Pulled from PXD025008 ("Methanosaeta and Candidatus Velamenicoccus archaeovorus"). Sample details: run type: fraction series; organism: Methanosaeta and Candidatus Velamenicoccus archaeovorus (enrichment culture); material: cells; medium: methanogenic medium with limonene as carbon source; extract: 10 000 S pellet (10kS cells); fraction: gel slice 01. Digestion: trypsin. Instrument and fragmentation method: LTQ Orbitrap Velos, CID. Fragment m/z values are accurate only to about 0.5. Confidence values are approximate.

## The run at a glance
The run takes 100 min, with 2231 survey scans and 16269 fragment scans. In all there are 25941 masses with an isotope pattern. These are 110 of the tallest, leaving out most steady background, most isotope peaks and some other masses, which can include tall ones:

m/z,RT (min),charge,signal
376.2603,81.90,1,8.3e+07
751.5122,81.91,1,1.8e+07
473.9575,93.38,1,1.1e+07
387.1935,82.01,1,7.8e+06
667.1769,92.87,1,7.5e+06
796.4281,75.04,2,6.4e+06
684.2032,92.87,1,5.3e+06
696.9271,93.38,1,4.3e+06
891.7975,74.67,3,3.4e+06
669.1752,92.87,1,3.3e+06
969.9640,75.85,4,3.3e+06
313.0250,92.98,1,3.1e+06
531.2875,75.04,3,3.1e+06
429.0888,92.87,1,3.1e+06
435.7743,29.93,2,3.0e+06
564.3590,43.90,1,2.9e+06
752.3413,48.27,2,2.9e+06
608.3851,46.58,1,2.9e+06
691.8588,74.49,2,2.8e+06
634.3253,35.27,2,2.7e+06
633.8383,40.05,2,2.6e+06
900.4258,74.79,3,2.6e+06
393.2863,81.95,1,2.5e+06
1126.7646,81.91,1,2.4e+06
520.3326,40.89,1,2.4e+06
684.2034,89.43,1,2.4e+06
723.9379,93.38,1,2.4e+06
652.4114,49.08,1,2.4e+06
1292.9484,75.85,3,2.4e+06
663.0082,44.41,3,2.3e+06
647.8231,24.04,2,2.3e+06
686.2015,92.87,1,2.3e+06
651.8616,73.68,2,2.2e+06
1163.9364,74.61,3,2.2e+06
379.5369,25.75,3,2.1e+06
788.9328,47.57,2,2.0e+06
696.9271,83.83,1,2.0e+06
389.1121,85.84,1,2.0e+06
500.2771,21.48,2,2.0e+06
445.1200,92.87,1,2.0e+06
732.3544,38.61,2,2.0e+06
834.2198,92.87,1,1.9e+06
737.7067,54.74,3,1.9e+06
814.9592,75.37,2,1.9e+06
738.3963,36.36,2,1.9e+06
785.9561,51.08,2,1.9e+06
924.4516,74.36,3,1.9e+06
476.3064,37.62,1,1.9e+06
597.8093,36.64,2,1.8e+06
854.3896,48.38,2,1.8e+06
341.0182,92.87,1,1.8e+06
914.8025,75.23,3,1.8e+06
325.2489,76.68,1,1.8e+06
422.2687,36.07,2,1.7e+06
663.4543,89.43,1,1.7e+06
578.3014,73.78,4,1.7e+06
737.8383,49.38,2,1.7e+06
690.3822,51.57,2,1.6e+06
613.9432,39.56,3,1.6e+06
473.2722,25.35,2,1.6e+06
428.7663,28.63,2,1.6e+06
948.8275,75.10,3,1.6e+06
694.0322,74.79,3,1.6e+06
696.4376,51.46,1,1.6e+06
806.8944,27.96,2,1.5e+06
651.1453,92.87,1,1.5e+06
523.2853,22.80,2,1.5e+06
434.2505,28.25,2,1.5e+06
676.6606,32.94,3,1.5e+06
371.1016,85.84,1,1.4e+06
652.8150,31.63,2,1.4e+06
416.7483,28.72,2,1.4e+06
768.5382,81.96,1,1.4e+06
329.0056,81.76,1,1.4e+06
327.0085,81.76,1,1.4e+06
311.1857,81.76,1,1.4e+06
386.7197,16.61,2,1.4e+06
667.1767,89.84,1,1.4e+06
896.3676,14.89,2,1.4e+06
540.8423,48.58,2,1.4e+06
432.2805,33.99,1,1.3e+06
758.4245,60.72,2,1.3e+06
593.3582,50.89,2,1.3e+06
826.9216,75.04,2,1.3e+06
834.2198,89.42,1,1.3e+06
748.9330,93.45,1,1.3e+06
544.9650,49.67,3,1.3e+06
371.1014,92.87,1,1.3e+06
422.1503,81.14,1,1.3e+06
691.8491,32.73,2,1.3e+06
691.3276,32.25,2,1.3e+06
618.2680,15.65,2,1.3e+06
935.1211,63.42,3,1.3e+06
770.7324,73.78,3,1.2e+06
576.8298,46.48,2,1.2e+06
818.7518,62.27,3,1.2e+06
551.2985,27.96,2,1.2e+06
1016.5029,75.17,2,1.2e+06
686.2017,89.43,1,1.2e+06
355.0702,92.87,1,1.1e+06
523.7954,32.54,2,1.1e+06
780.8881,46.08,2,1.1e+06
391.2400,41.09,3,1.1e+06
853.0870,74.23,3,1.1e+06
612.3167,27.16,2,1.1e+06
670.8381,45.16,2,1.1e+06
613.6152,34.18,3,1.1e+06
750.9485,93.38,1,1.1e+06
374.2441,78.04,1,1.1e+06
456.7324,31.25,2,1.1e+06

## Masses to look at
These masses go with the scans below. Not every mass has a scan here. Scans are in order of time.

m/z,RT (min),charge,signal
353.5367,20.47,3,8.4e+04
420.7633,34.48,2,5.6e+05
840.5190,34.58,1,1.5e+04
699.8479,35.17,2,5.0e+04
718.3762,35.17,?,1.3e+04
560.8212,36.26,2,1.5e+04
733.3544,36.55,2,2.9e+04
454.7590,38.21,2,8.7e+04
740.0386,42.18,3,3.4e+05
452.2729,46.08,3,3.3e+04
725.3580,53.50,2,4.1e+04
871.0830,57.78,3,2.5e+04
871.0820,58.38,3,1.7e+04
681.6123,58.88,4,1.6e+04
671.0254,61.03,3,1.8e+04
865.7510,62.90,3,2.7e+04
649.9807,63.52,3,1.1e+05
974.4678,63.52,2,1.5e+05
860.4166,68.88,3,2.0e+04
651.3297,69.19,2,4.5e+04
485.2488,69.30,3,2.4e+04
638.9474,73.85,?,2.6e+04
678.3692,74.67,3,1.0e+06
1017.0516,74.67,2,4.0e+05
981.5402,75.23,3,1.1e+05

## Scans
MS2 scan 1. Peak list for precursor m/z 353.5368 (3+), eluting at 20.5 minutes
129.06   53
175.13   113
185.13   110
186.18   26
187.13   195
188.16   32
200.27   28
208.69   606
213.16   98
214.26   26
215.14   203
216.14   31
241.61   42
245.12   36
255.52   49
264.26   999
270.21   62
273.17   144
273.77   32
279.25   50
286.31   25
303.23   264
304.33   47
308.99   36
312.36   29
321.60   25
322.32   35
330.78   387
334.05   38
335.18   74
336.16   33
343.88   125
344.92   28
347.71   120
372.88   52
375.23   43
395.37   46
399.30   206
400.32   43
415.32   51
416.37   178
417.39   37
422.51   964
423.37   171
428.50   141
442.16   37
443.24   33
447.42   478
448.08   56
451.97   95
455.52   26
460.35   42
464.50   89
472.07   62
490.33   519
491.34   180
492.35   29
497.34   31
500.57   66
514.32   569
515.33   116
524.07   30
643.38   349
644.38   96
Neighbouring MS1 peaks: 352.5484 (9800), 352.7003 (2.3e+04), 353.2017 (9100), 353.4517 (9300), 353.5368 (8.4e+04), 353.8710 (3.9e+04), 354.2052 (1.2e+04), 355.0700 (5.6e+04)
Interpreted peaks:
y1	175.13
y3++	208.69
y6+++ or y4-H2O++	264.26
b2	270.21
y4++	273.17
y2	303.23
y5++	330.78
precursor-H2O+++	347.71
y6++	395.37
b3	399.30
b3 M+1	400.32
y3	416.37
y3 M+1	417.39
y7++	451.97
b4	514.32
b4 M+1	515.33
b5	643.38
b5 M+1	644.38
Sequences that fit:
#1 RLEDELKR | 99%

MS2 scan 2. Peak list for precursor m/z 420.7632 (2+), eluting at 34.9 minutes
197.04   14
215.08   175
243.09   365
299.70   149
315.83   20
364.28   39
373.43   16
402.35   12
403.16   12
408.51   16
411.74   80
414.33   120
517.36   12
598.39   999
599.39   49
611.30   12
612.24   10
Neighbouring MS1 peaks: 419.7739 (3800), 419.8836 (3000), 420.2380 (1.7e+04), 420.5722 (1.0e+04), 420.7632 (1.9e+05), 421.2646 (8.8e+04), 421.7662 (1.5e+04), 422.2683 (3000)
Interpreted peaks:
a2	215.08
b2	243.09
y6++	299.70
y7++	364.28
precursor-H2O++	411.74
y6	598.39
y6 M+1	599.39
Sequences that fit:
#1 LEPALLGK | 90%

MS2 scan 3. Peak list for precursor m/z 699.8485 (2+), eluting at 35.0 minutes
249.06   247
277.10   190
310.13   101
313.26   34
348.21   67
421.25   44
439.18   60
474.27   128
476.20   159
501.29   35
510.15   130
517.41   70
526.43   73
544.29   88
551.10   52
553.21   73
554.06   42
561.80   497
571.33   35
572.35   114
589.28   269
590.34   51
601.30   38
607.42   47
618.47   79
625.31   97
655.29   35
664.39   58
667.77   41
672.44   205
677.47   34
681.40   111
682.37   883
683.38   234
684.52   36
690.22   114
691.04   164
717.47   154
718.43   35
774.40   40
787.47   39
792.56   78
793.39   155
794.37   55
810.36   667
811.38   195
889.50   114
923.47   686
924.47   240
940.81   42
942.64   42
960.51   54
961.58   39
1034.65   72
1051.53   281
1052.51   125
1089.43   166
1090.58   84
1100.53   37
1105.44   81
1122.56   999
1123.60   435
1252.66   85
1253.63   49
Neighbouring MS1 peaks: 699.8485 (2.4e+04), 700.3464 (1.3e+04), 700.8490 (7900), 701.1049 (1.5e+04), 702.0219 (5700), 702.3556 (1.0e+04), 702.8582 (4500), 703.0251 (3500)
Interpreted peaks:
a2	249.06
b2	277.10
y2	310.13
b3	348.21
y3-H2O	421.25
y3	439.18
b4	476.20
y4	510.15
y9++	526.43
y10++	561.80
b5-H2O	571.33
b5-NH3	572.35
b5	589.28
b5 M+1	590.34
y5-H2O	607.42
y11++	618.47
y5	625.31
y6-H2O	664.39
y6	682.37
y6 M+1	683.38
precursor-H2O++	691.04
b6	717.47
b6 M+1	718.43
b7	774.40
y7-NH3	793.39
y7-NH3 M+1	794.37
y7	810.36
y7 M+1	811.38
b8	889.50
y8	923.47
y8 M+1	924.47
b9-H2O	942.64
b9	960.51
b9 M+1	961.58
y9	1051.53
y9 M+1	1052.51
b10	1089.43
b10 M+1	1090.58
y10-NH3	1105.44
y10	1122.56
y10 M+1	1123.60
b11	1252.66
b11 M+1	1253.63
Sequences that fit:
#1 YIAQLQGDAEYK | 99%

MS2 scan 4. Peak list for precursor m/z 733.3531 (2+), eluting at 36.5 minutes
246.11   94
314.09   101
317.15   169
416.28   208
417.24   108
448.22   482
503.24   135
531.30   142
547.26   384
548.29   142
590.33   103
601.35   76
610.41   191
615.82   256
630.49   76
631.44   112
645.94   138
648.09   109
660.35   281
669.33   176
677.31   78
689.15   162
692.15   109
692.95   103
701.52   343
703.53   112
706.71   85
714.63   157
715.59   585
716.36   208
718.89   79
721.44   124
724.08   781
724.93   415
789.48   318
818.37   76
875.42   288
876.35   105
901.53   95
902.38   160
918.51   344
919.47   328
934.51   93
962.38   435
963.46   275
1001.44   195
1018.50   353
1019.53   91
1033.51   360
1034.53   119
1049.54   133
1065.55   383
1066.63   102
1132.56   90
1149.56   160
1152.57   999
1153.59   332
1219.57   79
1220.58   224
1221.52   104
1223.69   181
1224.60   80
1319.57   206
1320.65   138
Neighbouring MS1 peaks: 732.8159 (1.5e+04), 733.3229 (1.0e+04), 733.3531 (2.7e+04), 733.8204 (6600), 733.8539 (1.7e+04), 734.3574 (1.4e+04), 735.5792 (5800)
Interpreted peaks:
y2	246.11
b4	314.09
y3	317.15
y4	448.22
b6-NH3	531.30
y5	547.26
y6	660.35
y12++	669.33
b7	677.31
precursor-H2O++	724.08
y7	789.48
b9-NH3	902.38
y8	918.51
b10-NH3	1001.44
b10	1018.50
b10 M+1	1019.53
y9	1065.55
y9 M+1	1066.63
b11-NH3	1132.56
b11	1149.56
y10	1152.57
y10 M+1	1153.59
b12	1220.58
b12 M+1	1221.52
y11	1223.69
y11 M+1	1224.60
b13	1319.57
Sequences that fit:
#1 AGNASM[Oxidation]EEIVMAVK | 99%

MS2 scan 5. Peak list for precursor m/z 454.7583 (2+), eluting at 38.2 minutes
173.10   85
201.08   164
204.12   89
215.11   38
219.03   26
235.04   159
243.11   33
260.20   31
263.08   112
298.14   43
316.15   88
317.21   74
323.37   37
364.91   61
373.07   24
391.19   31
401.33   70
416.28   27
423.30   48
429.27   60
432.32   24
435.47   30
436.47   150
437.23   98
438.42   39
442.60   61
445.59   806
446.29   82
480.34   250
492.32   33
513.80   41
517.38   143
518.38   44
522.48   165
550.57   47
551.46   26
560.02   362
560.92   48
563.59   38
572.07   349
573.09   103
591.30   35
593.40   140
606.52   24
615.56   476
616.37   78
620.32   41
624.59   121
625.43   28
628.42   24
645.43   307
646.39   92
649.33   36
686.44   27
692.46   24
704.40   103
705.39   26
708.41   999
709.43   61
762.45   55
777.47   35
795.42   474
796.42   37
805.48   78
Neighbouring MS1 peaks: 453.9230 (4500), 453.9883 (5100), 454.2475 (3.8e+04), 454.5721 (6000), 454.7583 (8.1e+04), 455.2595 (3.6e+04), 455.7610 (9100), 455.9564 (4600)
Interpreted peaks:
a2	173.10
b2	201.08
y2	260.20
b3-H2O	298.14
b3	316.15
y3	423.30
b4	429.27
precursor-H2O++	445.59
y4	480.34
y5	593.40
b6	649.33
y6	708.41
y6 M+1	709.43
b7	762.45
y7-H2O	777.47
y7	795.42
y7 M+1	796.42
Sequences that fit:
#1 LSDLGYLK | 99%

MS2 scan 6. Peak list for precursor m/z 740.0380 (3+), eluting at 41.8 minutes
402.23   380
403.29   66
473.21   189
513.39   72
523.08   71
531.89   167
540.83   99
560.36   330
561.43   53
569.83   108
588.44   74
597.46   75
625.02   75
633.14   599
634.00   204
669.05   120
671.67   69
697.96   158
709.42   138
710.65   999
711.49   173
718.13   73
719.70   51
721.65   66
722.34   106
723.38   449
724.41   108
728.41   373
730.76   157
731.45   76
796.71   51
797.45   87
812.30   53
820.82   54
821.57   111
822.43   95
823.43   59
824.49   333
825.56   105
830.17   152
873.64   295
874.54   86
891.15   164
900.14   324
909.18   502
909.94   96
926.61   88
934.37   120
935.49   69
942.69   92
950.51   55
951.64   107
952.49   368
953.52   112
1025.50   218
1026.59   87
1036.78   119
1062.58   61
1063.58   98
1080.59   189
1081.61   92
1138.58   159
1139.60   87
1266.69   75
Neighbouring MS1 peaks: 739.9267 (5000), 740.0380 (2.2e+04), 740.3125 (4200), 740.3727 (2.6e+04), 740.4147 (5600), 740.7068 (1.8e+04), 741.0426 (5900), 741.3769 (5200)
Interpreted peaks: -
Sequences that fit: unidentified

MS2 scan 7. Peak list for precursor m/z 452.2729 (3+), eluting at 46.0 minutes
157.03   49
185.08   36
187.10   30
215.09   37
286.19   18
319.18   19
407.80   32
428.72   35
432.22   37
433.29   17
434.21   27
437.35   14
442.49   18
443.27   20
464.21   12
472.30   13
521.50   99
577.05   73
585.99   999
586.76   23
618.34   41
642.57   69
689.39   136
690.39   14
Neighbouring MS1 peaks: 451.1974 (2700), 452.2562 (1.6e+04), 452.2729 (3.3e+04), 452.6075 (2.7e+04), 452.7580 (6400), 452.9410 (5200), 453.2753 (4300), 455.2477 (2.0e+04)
Interpreted peaks:
a2	157.03
b2	185.08
y7++	407.80
y11+++	428.72
y9++	521.50
y10-H2O++	577.05
y10++	585.99
y11++	642.57
Sequences that fit:
#1 ALENIDRLAIVK | 90%

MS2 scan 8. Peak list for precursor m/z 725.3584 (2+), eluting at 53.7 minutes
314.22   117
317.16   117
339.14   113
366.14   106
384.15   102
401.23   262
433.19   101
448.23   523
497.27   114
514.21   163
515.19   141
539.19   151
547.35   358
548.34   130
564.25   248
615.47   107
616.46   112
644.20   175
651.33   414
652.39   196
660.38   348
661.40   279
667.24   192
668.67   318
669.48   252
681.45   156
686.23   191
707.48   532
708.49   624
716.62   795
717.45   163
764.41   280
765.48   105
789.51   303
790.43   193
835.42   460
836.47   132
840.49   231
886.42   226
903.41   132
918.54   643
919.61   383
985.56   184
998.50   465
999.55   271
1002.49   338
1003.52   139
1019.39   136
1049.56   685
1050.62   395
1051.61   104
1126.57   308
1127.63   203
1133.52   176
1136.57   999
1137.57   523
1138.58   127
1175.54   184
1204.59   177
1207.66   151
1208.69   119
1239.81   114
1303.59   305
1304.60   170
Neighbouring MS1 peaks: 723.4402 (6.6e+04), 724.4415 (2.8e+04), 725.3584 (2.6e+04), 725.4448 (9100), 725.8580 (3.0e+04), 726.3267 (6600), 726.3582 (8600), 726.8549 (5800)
Against scan 4, the neutral mass is about 15.99 Da lighter. Recurring here: that scan's b4, y3, y4, y5, y6, y7 and y8. Shifted by that mass: that scan's b10 to 1002.49, b11 to 1133.52, b12 to 1204.59, b13 to 1303.59, y9 to 1049.56.
Interpreted peaks:
b4	314.22
y3	317.16
b5-NH3	384.15
b5	401.23
y4	448.23
b6-H2O	514.21
y5	547.35
y5 M+1	548.34
b7-NH3	644.20
y6	660.38
precursor-H2O++	716.62
y7	789.51
y7 M+1	790.43
b9-NH3	886.42
b9	903.41
y8	918.54
y8 M+1	919.61
b10	1002.49
b10 M+1	1003.52
y9	1049.56
y9 M+1	1050.62
b11	1133.52
y10	1136.57
y10 M+1	1137.57
b12	1204.59
y11	1207.66
y11 M+1	1208.69
b13	1303.59
Sequences that fit:
#1 AGNASMEEIVMAVK | 99%

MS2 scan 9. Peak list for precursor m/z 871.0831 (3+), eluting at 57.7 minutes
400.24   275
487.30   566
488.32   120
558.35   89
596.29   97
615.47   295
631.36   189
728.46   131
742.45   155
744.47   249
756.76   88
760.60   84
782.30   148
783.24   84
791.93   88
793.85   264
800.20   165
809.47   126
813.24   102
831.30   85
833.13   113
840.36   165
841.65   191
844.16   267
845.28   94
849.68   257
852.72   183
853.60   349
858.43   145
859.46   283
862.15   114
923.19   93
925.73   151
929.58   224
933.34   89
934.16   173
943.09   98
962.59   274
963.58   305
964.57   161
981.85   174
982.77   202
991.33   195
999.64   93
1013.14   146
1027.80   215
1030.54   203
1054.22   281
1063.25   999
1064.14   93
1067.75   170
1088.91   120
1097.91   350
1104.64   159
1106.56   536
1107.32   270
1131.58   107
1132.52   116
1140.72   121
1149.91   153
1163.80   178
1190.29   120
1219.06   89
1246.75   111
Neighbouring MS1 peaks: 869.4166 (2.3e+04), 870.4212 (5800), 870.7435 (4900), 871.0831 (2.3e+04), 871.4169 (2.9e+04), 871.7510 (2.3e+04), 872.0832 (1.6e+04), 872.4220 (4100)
Interpreted peaks:
y3	400.24
y4	487.30
y4 M+1	488.32
y5	558.35
y12++	596.29
y6	615.47
b6	631.36
y7	728.46
b7	744.47
b8 or y8-NH3	858.43
b9	929.58
b21++	1027.80
b10	1030.54
b22-H2O++	1054.22
b22++	1063.25
y11	1104.64
b23++	1106.56
b11	1131.58
b25++	1219.06
b12 or y25-H2O++	1246.75
Sequences that fit:
#1 TLVM[Oxidation]GILNATTDSSSGDGM[Oxidation]LGASPQR | 99%

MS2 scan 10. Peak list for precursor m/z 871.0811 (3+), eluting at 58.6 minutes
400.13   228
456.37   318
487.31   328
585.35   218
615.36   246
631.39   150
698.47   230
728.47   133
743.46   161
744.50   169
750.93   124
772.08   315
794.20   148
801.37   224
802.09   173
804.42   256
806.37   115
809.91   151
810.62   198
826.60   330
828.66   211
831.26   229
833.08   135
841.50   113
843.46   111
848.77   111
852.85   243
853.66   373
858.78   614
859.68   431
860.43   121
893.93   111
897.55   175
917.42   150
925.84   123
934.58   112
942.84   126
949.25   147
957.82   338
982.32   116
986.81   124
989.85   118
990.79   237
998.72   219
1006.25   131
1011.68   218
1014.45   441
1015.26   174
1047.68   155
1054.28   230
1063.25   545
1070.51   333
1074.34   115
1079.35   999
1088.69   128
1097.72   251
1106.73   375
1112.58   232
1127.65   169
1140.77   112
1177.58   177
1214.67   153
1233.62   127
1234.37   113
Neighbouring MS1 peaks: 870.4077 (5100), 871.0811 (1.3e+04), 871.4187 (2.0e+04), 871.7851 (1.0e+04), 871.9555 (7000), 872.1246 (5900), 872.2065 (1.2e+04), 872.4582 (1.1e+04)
Same precursor as scan 9. The peaks in common include scan 9's b6, b7, b22++, b23++, y3, y4, y6 and y7.
Interpreted peaks:
y3	400.13
y4	487.31
y6	615.36
b6	631.39
y7	728.47
b7	744.50
b8-NH3	841.50
y19++	934.58
y21++ or y10	1047.68
b22++	1063.25
b23-H2O++	1097.72
b23++	1106.73
Sequences that fit:
#1 TLVM[Oxidation]GILNATTDSSSGDGM[Oxidation]LGASPQR | 90%

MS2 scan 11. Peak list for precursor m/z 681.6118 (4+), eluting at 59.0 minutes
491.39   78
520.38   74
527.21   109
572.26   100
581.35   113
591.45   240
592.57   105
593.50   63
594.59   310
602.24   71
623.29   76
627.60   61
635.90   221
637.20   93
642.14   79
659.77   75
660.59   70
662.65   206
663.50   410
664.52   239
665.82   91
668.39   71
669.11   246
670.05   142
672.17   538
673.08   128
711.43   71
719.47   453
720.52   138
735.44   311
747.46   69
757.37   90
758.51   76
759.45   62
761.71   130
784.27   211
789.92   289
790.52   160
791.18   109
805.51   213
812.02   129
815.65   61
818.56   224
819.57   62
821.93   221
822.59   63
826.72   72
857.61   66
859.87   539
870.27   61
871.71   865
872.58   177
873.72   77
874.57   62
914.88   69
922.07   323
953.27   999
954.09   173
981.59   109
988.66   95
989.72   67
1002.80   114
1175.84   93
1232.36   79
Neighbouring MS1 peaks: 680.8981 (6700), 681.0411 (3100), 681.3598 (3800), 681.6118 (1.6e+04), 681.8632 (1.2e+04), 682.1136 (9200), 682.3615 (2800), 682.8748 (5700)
Interpreted peaks:
y8++	491.39
y4	520.38
b15+++	527.21
y5	591.45
y5 M+1	592.57
b17+++	635.90
b7	711.43
y6	719.47
y6 M+1	720.52
b20+++	735.44
b14++	761.71
b21+++	784.27
b15++	789.92
y7	818.56
y7 M+1	819.57
b22+++	821.93
b8	826.72
b23+++	859.87
b16++	871.71
b17++	953.27
y8	981.59
b18++	1002.80
b21++ or b11	1175.84
b22++	1232.36
Sequences that fit:
#1 VISAVLKDHPDFAQGYYVQAM[Oxidation]ILK at M+1 | 98%

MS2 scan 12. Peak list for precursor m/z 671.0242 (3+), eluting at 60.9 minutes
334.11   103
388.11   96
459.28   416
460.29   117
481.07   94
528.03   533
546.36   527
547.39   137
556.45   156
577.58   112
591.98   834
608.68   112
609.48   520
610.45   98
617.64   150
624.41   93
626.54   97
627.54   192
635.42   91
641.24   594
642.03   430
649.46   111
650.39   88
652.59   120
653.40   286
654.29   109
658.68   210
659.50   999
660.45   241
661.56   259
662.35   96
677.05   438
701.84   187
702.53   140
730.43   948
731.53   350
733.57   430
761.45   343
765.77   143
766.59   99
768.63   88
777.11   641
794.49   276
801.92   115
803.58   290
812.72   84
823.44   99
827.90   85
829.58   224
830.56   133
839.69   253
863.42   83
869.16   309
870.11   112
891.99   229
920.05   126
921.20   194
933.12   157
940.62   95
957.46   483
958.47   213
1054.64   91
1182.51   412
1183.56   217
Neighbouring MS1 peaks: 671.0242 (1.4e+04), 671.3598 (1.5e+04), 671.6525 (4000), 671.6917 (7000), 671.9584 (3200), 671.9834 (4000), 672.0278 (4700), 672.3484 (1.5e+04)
Interpreted peaks:
b3	334.11
y3	388.11
y4	459.28
y4 M+1	460.29
b4	481.07
y11++ or b9++	528.03
y5	546.36
y5 M+1	547.39
b10++	556.45
b11++	591.98
y12++ or b5	609.48
b12++	641.24
y6	659.50
y6 M+1	660.45
b13++	677.05
y14++	701.84
y7	730.43
y7 M+1	731.53
b14++	733.57
b15++	777.11
b7	794.49
b16-H2O++	803.58
b16++	812.72
y8	829.58
y8 M+1	830.56
y16++	839.69
b17++	869.16
y17++	921.20
b18++	933.12
b8 or y10	957.46
y11 or b9	1054.64
b11	1182.51
b11 M+1	1183.56
Sequences that fit:
#1 AVYFQGQYPGAVAISALQK | 99%

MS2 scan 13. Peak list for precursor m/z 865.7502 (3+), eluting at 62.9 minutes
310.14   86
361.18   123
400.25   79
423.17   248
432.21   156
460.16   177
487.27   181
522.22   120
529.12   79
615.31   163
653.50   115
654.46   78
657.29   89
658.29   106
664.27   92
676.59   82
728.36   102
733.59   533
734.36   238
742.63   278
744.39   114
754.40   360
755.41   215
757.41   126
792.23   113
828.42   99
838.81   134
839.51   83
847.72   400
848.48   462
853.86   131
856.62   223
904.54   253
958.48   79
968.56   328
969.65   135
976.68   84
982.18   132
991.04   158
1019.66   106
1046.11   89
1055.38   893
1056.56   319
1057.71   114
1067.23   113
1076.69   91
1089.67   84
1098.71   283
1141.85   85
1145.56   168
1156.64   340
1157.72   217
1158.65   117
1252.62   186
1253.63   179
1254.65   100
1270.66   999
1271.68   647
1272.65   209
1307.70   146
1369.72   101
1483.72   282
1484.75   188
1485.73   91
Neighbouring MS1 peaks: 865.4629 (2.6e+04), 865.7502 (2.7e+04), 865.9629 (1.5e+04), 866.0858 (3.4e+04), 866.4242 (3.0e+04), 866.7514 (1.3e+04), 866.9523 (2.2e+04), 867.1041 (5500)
Against scan 10, this peptide measures about 15.99 Da lighter. The peaks in common include that scan's b7, y3, y4, y6 and y7. Moved by the same mass, divided by the ion's charge: that scan's b22++ to 1055.38, b23++ to 1098.71.
Interpreted peaks:
y3	400.25
y4	487.27
y6	615.31
b13-H2O++	658.29
y7	728.36
b7	744.39
b15++	754.40
b20-H2O++	982.18
b20++	991.04
b21++	1019.66
b22-H2O++	1046.11
b22++	1055.38
b23-H2O++	1089.67
b23++	1098.71
y23++	1141.85
Sequences that fit:
#1 TLVM[Oxidation]GILNATTDSSSGDGMLGASPQR | 55%

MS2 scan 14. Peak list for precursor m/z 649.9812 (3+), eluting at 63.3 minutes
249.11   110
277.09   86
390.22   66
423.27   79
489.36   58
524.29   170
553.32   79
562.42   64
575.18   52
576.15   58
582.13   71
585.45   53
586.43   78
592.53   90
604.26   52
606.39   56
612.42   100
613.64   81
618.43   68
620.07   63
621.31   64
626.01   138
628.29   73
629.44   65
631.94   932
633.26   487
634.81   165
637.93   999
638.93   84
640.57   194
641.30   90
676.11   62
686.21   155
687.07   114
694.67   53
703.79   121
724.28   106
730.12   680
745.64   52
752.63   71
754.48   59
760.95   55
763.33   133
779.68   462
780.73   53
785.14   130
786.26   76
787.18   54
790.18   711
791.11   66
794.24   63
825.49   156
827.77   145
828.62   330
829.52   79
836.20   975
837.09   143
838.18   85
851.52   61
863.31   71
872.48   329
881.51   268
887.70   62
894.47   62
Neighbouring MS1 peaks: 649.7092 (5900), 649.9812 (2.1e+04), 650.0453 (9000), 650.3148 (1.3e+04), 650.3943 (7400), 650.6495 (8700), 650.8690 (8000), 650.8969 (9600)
Interpreted peaks:
y3	423.27
y4	524.29
b12++	562.42
y11-H2O++	592.53
b15-H2O++	703.79
y6	724.28
b16++	763.33
y7	825.49
y17++	881.51
b9	894.47
Sequences that fit:
#1 DASSSDIAFGTATSLTFTR | 99%

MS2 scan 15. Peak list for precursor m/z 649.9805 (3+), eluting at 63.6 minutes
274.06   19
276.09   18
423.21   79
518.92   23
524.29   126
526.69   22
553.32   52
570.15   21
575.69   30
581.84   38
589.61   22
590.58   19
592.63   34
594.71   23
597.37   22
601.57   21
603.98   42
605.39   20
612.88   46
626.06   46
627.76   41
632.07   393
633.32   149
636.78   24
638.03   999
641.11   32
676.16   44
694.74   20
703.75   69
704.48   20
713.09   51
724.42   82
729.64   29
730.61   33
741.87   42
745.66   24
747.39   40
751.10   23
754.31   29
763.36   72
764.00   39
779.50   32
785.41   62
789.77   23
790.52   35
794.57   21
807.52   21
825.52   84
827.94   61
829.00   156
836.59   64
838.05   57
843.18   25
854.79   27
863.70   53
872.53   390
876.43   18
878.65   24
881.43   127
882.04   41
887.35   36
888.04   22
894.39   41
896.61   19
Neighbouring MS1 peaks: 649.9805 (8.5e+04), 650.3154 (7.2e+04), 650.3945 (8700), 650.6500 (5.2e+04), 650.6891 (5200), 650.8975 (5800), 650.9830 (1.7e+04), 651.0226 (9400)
The same precursor as scan 14 and at about the same time. The peaks in common include that scan's b9, y3, y4, y6, y7 and y17++.
Interpreted peaks:
b3	274.06
y3	423.21
y4	524.29
y6	724.42
b8	747.39
y7	825.52
y16-H2O++	829.00
y17-H2O++	872.53
y17++	881.43
b9	894.39
Sequences that fit:
#1 DASSSDIAFGTATSLTFTR | 99%

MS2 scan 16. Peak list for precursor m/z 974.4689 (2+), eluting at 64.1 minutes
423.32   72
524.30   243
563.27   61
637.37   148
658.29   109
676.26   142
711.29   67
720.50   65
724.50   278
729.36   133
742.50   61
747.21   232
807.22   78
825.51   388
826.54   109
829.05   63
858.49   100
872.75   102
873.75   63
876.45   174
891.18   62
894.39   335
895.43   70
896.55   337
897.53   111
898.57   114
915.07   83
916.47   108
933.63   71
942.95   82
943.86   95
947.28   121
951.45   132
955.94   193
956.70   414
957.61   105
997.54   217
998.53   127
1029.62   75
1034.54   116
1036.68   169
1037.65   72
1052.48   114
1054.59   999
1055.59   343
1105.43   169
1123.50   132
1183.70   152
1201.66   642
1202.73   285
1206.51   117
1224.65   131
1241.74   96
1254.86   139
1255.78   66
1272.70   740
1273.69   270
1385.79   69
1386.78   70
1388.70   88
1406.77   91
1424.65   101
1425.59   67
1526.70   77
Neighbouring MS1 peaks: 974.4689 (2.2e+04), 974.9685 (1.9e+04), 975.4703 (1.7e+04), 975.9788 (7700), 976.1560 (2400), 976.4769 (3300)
The same neutral mass as scan 14, in a different charge state. The peaks in common include scan 14's b9, y3, y4, y6 and y7.
Interpreted peaks:
y3	423.32
y4	524.30
b6	563.27
y5	637.37
b7-H2O	658.29
b7	676.26
y6	724.50
b8-H2O	729.36
b8	747.21
y7	825.51
y7 M+1	826.54
y16-H2O++	829.05
b9-H2O	876.45
b9	894.39
b9 M+1	895.43
y8	896.55
y8 M+1	897.53
b10	951.45
y9	997.54
y9 M+1	998.53
b11-H2O	1034.54
b11	1052.48
y10	1054.59
y10 M+1	1055.59
b12-H2O	1105.43
b12	1123.50
y11-H2O	1183.70
y11	1201.66
y11 M+1	1202.73
b13-H2O	1206.51
b13	1224.65
y12	1272.70
y12 M+1	1273.69
y13	1385.79
y13 M+1	1386.78
b15	1424.65
b15 M+1	1425.59
Sequences that fit:
#1 DASSSDIAFGTATSLTFTR | 99%

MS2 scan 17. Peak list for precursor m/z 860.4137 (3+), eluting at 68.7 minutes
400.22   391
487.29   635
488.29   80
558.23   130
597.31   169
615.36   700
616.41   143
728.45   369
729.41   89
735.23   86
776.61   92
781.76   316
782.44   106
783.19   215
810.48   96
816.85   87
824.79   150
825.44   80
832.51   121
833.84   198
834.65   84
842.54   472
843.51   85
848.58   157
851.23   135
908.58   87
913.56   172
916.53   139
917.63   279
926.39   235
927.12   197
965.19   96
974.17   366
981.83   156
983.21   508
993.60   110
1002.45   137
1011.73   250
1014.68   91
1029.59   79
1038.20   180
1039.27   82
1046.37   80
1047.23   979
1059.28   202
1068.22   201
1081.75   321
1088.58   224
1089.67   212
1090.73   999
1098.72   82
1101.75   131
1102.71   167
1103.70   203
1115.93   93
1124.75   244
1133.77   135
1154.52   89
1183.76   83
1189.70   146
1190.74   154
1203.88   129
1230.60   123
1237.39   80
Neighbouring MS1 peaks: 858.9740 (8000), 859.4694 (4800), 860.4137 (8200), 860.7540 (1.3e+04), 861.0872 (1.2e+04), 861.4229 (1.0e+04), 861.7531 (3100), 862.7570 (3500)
Against scan 10, this peptide measures about 32.00 Da lighter. Recurring here: scan 10's y3 and y4. Moved by the same mass, divided by the ion's charge: scan 10's b22++ to 1047.23, b23++ to 1090.73.
Interpreted peaks:
y3	400.22
y4	487.29
y4 M+1	488.29
y6-H2O or b6-H2O	597.31
y6 or b6	615.36
y7 or b7	728.45
b17++	832.51
y17++	833.84
b8	842.54
b8 M+1	843.51
b9	913.56
y9	916.53
b19-H2O++ or y19-H2O++	917.63
y19++ or b19++	926.39
b20-H2O++ or y20-H2O++	974.17
y20++ or b20++	983.21
b21++	1011.73
b10	1014.68
b22-H2O++	1038.20
b22++	1047.23
y22++	1068.22
b23-H2O++	1081.75
y11	1088.58
b23++	1090.73
y23++	1133.77
b12 or y25-H2O++	1230.60
Sequences that fit:
#1 TLVMGILNATTDSSSGDGMLGASPQR | 90%

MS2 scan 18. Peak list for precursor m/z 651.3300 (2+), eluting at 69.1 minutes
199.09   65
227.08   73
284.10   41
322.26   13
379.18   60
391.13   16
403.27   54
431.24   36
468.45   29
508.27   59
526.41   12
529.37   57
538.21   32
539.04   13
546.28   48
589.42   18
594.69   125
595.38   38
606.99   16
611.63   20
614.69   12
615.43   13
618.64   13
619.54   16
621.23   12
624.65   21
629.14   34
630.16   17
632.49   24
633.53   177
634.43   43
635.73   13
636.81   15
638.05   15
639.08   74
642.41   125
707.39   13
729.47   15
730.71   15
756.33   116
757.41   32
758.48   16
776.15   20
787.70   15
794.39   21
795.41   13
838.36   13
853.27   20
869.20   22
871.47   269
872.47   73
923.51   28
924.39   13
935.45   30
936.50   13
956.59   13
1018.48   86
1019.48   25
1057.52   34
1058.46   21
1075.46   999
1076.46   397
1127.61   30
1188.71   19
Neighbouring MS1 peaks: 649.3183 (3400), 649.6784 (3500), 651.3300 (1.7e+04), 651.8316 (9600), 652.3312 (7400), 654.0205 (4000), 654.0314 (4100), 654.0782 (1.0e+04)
Interpreted peaks:
a2	199.09
b2	227.08
b3	284.10
y3	379.18
a4	403.27
b4	431.24
y4	508.27
y9++	538.21
b5	546.28
y10++	594.69
precursor-H2O++	642.41
y6	756.33
y6 M+1	757.41
b7	794.39
b7 M+1	795.41
y7-H2O	853.27
y7	871.47
y7 M+1	872.47
b8	923.51
b8 M+1	924.39
y8	1018.48
y8 M+1	1019.48
y9-H2O	1057.52
y9	1075.46
y9 M+1	1076.46
b10	1127.61
Sequences that fit:
#1 IIGFDTFEGFR | 99%

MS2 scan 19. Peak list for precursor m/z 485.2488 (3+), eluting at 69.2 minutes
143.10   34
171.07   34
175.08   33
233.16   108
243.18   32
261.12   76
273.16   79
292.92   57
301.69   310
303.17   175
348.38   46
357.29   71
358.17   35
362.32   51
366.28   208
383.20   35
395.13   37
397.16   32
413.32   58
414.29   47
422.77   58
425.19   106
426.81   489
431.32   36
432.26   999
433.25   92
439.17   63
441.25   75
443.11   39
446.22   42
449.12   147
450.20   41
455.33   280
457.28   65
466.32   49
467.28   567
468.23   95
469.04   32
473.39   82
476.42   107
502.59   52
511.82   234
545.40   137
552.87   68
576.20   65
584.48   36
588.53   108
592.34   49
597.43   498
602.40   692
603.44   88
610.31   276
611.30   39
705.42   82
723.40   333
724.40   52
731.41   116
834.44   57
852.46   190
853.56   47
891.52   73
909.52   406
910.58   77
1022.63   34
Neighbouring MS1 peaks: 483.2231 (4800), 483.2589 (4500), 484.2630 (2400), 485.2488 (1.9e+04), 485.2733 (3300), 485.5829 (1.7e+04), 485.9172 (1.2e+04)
Interpreted peaks:
y1	175.08
a2	233.16
b2-H2O	243.18
b2	261.12
y4++	273.16
y5++	301.69
y2	303.17
b3	348.38
b6++	362.32
y6++	366.28
y7++	422.77
b7++	426.81
y3	432.26
y3 M+1	433.25
b8-H2O++	446.22
b8++	455.33
a4	467.28
b9++	511.82
y4	545.40
y10-H2O++	588.53
b5-H2O	592.34
y10++	597.43
y5	602.40
y5 M+1	603.44
b5	610.31
b5 M+1	611.30
b6-H2O	705.42
b6	723.40
b6 M+1	724.40
y6	731.41
b7-H2O	834.44
b7	852.46
b7 M+1	853.56
b8	909.52
b8 M+1	910.58
b9	1022.63
Sequences that fit:
#1 FISFDLEGLEQR | 99%

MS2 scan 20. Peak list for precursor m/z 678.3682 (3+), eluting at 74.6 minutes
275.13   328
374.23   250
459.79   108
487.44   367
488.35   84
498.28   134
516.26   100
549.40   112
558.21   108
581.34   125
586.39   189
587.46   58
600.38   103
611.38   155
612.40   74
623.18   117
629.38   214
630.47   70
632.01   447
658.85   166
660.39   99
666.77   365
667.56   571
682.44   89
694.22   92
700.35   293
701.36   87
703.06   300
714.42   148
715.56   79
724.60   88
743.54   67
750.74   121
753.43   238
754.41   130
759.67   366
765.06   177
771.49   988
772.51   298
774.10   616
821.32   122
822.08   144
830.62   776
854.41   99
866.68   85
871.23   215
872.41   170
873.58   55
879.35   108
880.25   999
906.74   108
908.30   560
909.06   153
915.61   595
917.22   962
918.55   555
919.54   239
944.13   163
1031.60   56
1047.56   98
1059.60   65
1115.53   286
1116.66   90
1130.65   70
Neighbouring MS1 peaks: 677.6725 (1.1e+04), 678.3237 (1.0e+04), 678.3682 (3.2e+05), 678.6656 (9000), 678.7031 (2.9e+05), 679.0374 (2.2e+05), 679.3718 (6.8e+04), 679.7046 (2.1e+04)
Interpreted peaks:
y3	275.13
y4	374.23
y9++	459.79
y5	487.44
y5 M+1	488.35
b5-H2O	498.28
b5	516.26
b11-H2O++	549.40
b11++	558.21
y11++	581.34
y6	586.39
y6 M+1	587.46
b6-H2O	611.38
b6-H2O M+1	612.40
b6	629.38
b6 M+1	630.47
y12++ or b12++	632.01
b13++	660.39
y13++	667.56
b7-H2O	682.44
b7	700.35
b7 M+1	701.36
y14++	703.06
y7	714.42
y7 M+1	715.56
b14++	724.60
a8	743.54
b8-H2O or y8-H2O	753.43
y15++	759.67
b15-H2O++	765.06
y8	771.49
y8 M+1	772.51
b15++	774.10
b16++	830.62
b9-H2O	854.41
y17++	866.68
b17++	880.25
b18++	915.61
y18++	917.22
y9	918.55
y9 M+1	919.54
b19++	944.13
y10	1047.56
b11	1115.53
b11 M+1	1116.66
Sequences that fit:
#1 TVTDVLAATNEFGQVLVAGK | 99%

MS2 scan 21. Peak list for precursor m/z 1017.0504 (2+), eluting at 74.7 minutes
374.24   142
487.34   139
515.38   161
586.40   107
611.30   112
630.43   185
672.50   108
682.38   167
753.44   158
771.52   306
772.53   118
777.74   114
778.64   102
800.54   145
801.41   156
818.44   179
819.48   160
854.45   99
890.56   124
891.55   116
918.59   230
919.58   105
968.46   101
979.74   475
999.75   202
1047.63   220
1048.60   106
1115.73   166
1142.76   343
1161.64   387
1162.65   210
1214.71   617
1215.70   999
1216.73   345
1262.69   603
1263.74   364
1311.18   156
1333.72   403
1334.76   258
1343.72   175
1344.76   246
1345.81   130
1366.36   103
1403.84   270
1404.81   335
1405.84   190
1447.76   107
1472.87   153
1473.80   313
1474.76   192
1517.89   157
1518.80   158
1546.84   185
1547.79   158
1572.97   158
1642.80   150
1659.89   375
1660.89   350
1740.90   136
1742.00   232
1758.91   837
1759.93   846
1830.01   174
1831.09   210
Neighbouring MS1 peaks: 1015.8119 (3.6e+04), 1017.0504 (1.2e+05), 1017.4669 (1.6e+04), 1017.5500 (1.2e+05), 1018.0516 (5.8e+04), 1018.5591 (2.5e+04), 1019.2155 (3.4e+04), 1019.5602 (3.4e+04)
Same neutral mass as scan 20, at another charge and at about the same time. The peaks in common include scan 20's b11, y4, y5, y6, y8, y9 and y10.
Interpreted peaks:
y4	374.24
y5	487.34
y10-H2O++	515.38
y6	586.40
b6-H2O	611.30
a7	672.50
b7-H2O	682.38
b8-H2O	753.44
y8	771.52
y8 M+1	772.53
b9-H2O	854.45
y9	918.59
y9 M+1	919.58
b10-H2O	968.46
y10	1047.63
y10 M+1	1048.60
b11	1115.73
y11	1161.64
y11 M+1	1162.65
y12	1262.69
y12 M+1	1263.74
y13	1333.72
y13 M+1	1334.76
y14	1404.81
y14 M+1	1405.84
b14	1447.76
y15	1517.89
y15 M+1	1518.80
b15	1546.84
b15 M+1	1547.79
b16-NH3	1642.80
b16	1659.89
b16 M+1	1660.89
b17-H2O	1740.90
b17-NH3	1742.00
b17	1758.91
b17 M+1	1759.93
b18	1830.01
b18 M+1	1831.09
Sequences that fit:
#1 TVTDVLAATNEFGQVLVAGK | 99%

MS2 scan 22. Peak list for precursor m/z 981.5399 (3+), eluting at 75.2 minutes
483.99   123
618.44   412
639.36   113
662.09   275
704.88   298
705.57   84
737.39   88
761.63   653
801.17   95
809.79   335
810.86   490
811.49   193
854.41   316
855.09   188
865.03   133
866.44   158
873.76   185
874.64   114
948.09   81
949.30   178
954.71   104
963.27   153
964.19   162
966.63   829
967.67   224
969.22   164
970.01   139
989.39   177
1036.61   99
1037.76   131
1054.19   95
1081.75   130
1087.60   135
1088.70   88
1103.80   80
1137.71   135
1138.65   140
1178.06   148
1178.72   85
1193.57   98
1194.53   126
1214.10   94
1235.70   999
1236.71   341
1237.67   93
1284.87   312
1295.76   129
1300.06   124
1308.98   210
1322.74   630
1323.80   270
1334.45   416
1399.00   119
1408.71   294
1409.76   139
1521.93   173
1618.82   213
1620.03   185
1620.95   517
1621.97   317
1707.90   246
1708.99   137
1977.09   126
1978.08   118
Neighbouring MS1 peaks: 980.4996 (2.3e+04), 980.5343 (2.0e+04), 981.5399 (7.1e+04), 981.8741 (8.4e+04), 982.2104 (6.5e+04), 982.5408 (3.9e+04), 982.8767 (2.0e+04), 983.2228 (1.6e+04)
Interpreted peaks:
y10++	483.99
y13++	618.44
y14++	662.09
b15++	704.88
b8	737.39
b16++	761.63
b17++	810.86
b18++	854.41
b9	866.44
y10	966.63
y10 M+1	967.67
b21++	989.39
b22++	1037.76
y11	1081.75
y23++	1103.80
b12	1137.71
y12	1138.65
b25++	1178.06
b26++	1214.10
y13	1235.70
y13 M+1	1236.71
b28++	1284.87
b14	1295.76
y27++	1308.98
y14	1322.74
y14 M+1	1323.80
b29++	1334.45
b30++	1399.00
b15	1408.71
b15 M+1	1409.76
b16	1521.93
b17	1620.95
b17 M+1	1621.97
b18	1707.90
b18 M+1	1708.99
b21	1977.09
b21 M+1	1978.08
Sequences that fit:
#1 VGGIPTVIEDGVTGLLVSPGDPPAIAAAVEK | 90%

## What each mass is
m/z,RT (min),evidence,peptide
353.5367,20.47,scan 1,RLEDELKR
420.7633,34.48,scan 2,LEPALLGK
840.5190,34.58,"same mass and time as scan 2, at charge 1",LEPALLGK
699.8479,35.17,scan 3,YIAQLQGDAEYK
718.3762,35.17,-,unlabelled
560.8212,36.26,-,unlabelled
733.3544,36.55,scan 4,AGNASM[Oxidation]EEIVMAVK
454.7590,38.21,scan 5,LSDLGYLK
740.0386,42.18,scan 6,unlabelled
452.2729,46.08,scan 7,ALENIDRLAIVK
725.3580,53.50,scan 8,AGNASMEEIVMAVK
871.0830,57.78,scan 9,TLVM[Oxidation]GILNATTDSSSGDGM[Oxidation]LGASPQR
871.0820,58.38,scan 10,TLVM[Oxidation]GILNATTDSSSGDGM[Oxidation]LGASPQR
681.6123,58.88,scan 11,VISAVLKDHPDFAQGYYVQAM[Oxidation]ILK at M+1
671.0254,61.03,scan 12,AVYFQGQYPGAVAISALQK
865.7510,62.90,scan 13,TLVM[Oxidation]GILNATTDSSSGDGMLGASPQR (uncertain)
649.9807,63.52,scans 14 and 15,DASSSDIAFGTATSLTFTR
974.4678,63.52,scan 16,DASSSDIAFGTATSLTFTR
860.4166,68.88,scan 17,TLVMGILNATTDSSSGDGMLGASPQR
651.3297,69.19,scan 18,IIGFDTFEGFR
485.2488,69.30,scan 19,FISFDLEGLEQR
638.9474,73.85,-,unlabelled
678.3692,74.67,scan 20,TVTDVLAATNEFGQVLVAGK
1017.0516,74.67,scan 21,TVTDVLAATNEFGQVLVAGK
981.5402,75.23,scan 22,VGGIPTVIEDGVTGLLVSPGDPPAIAAAVEK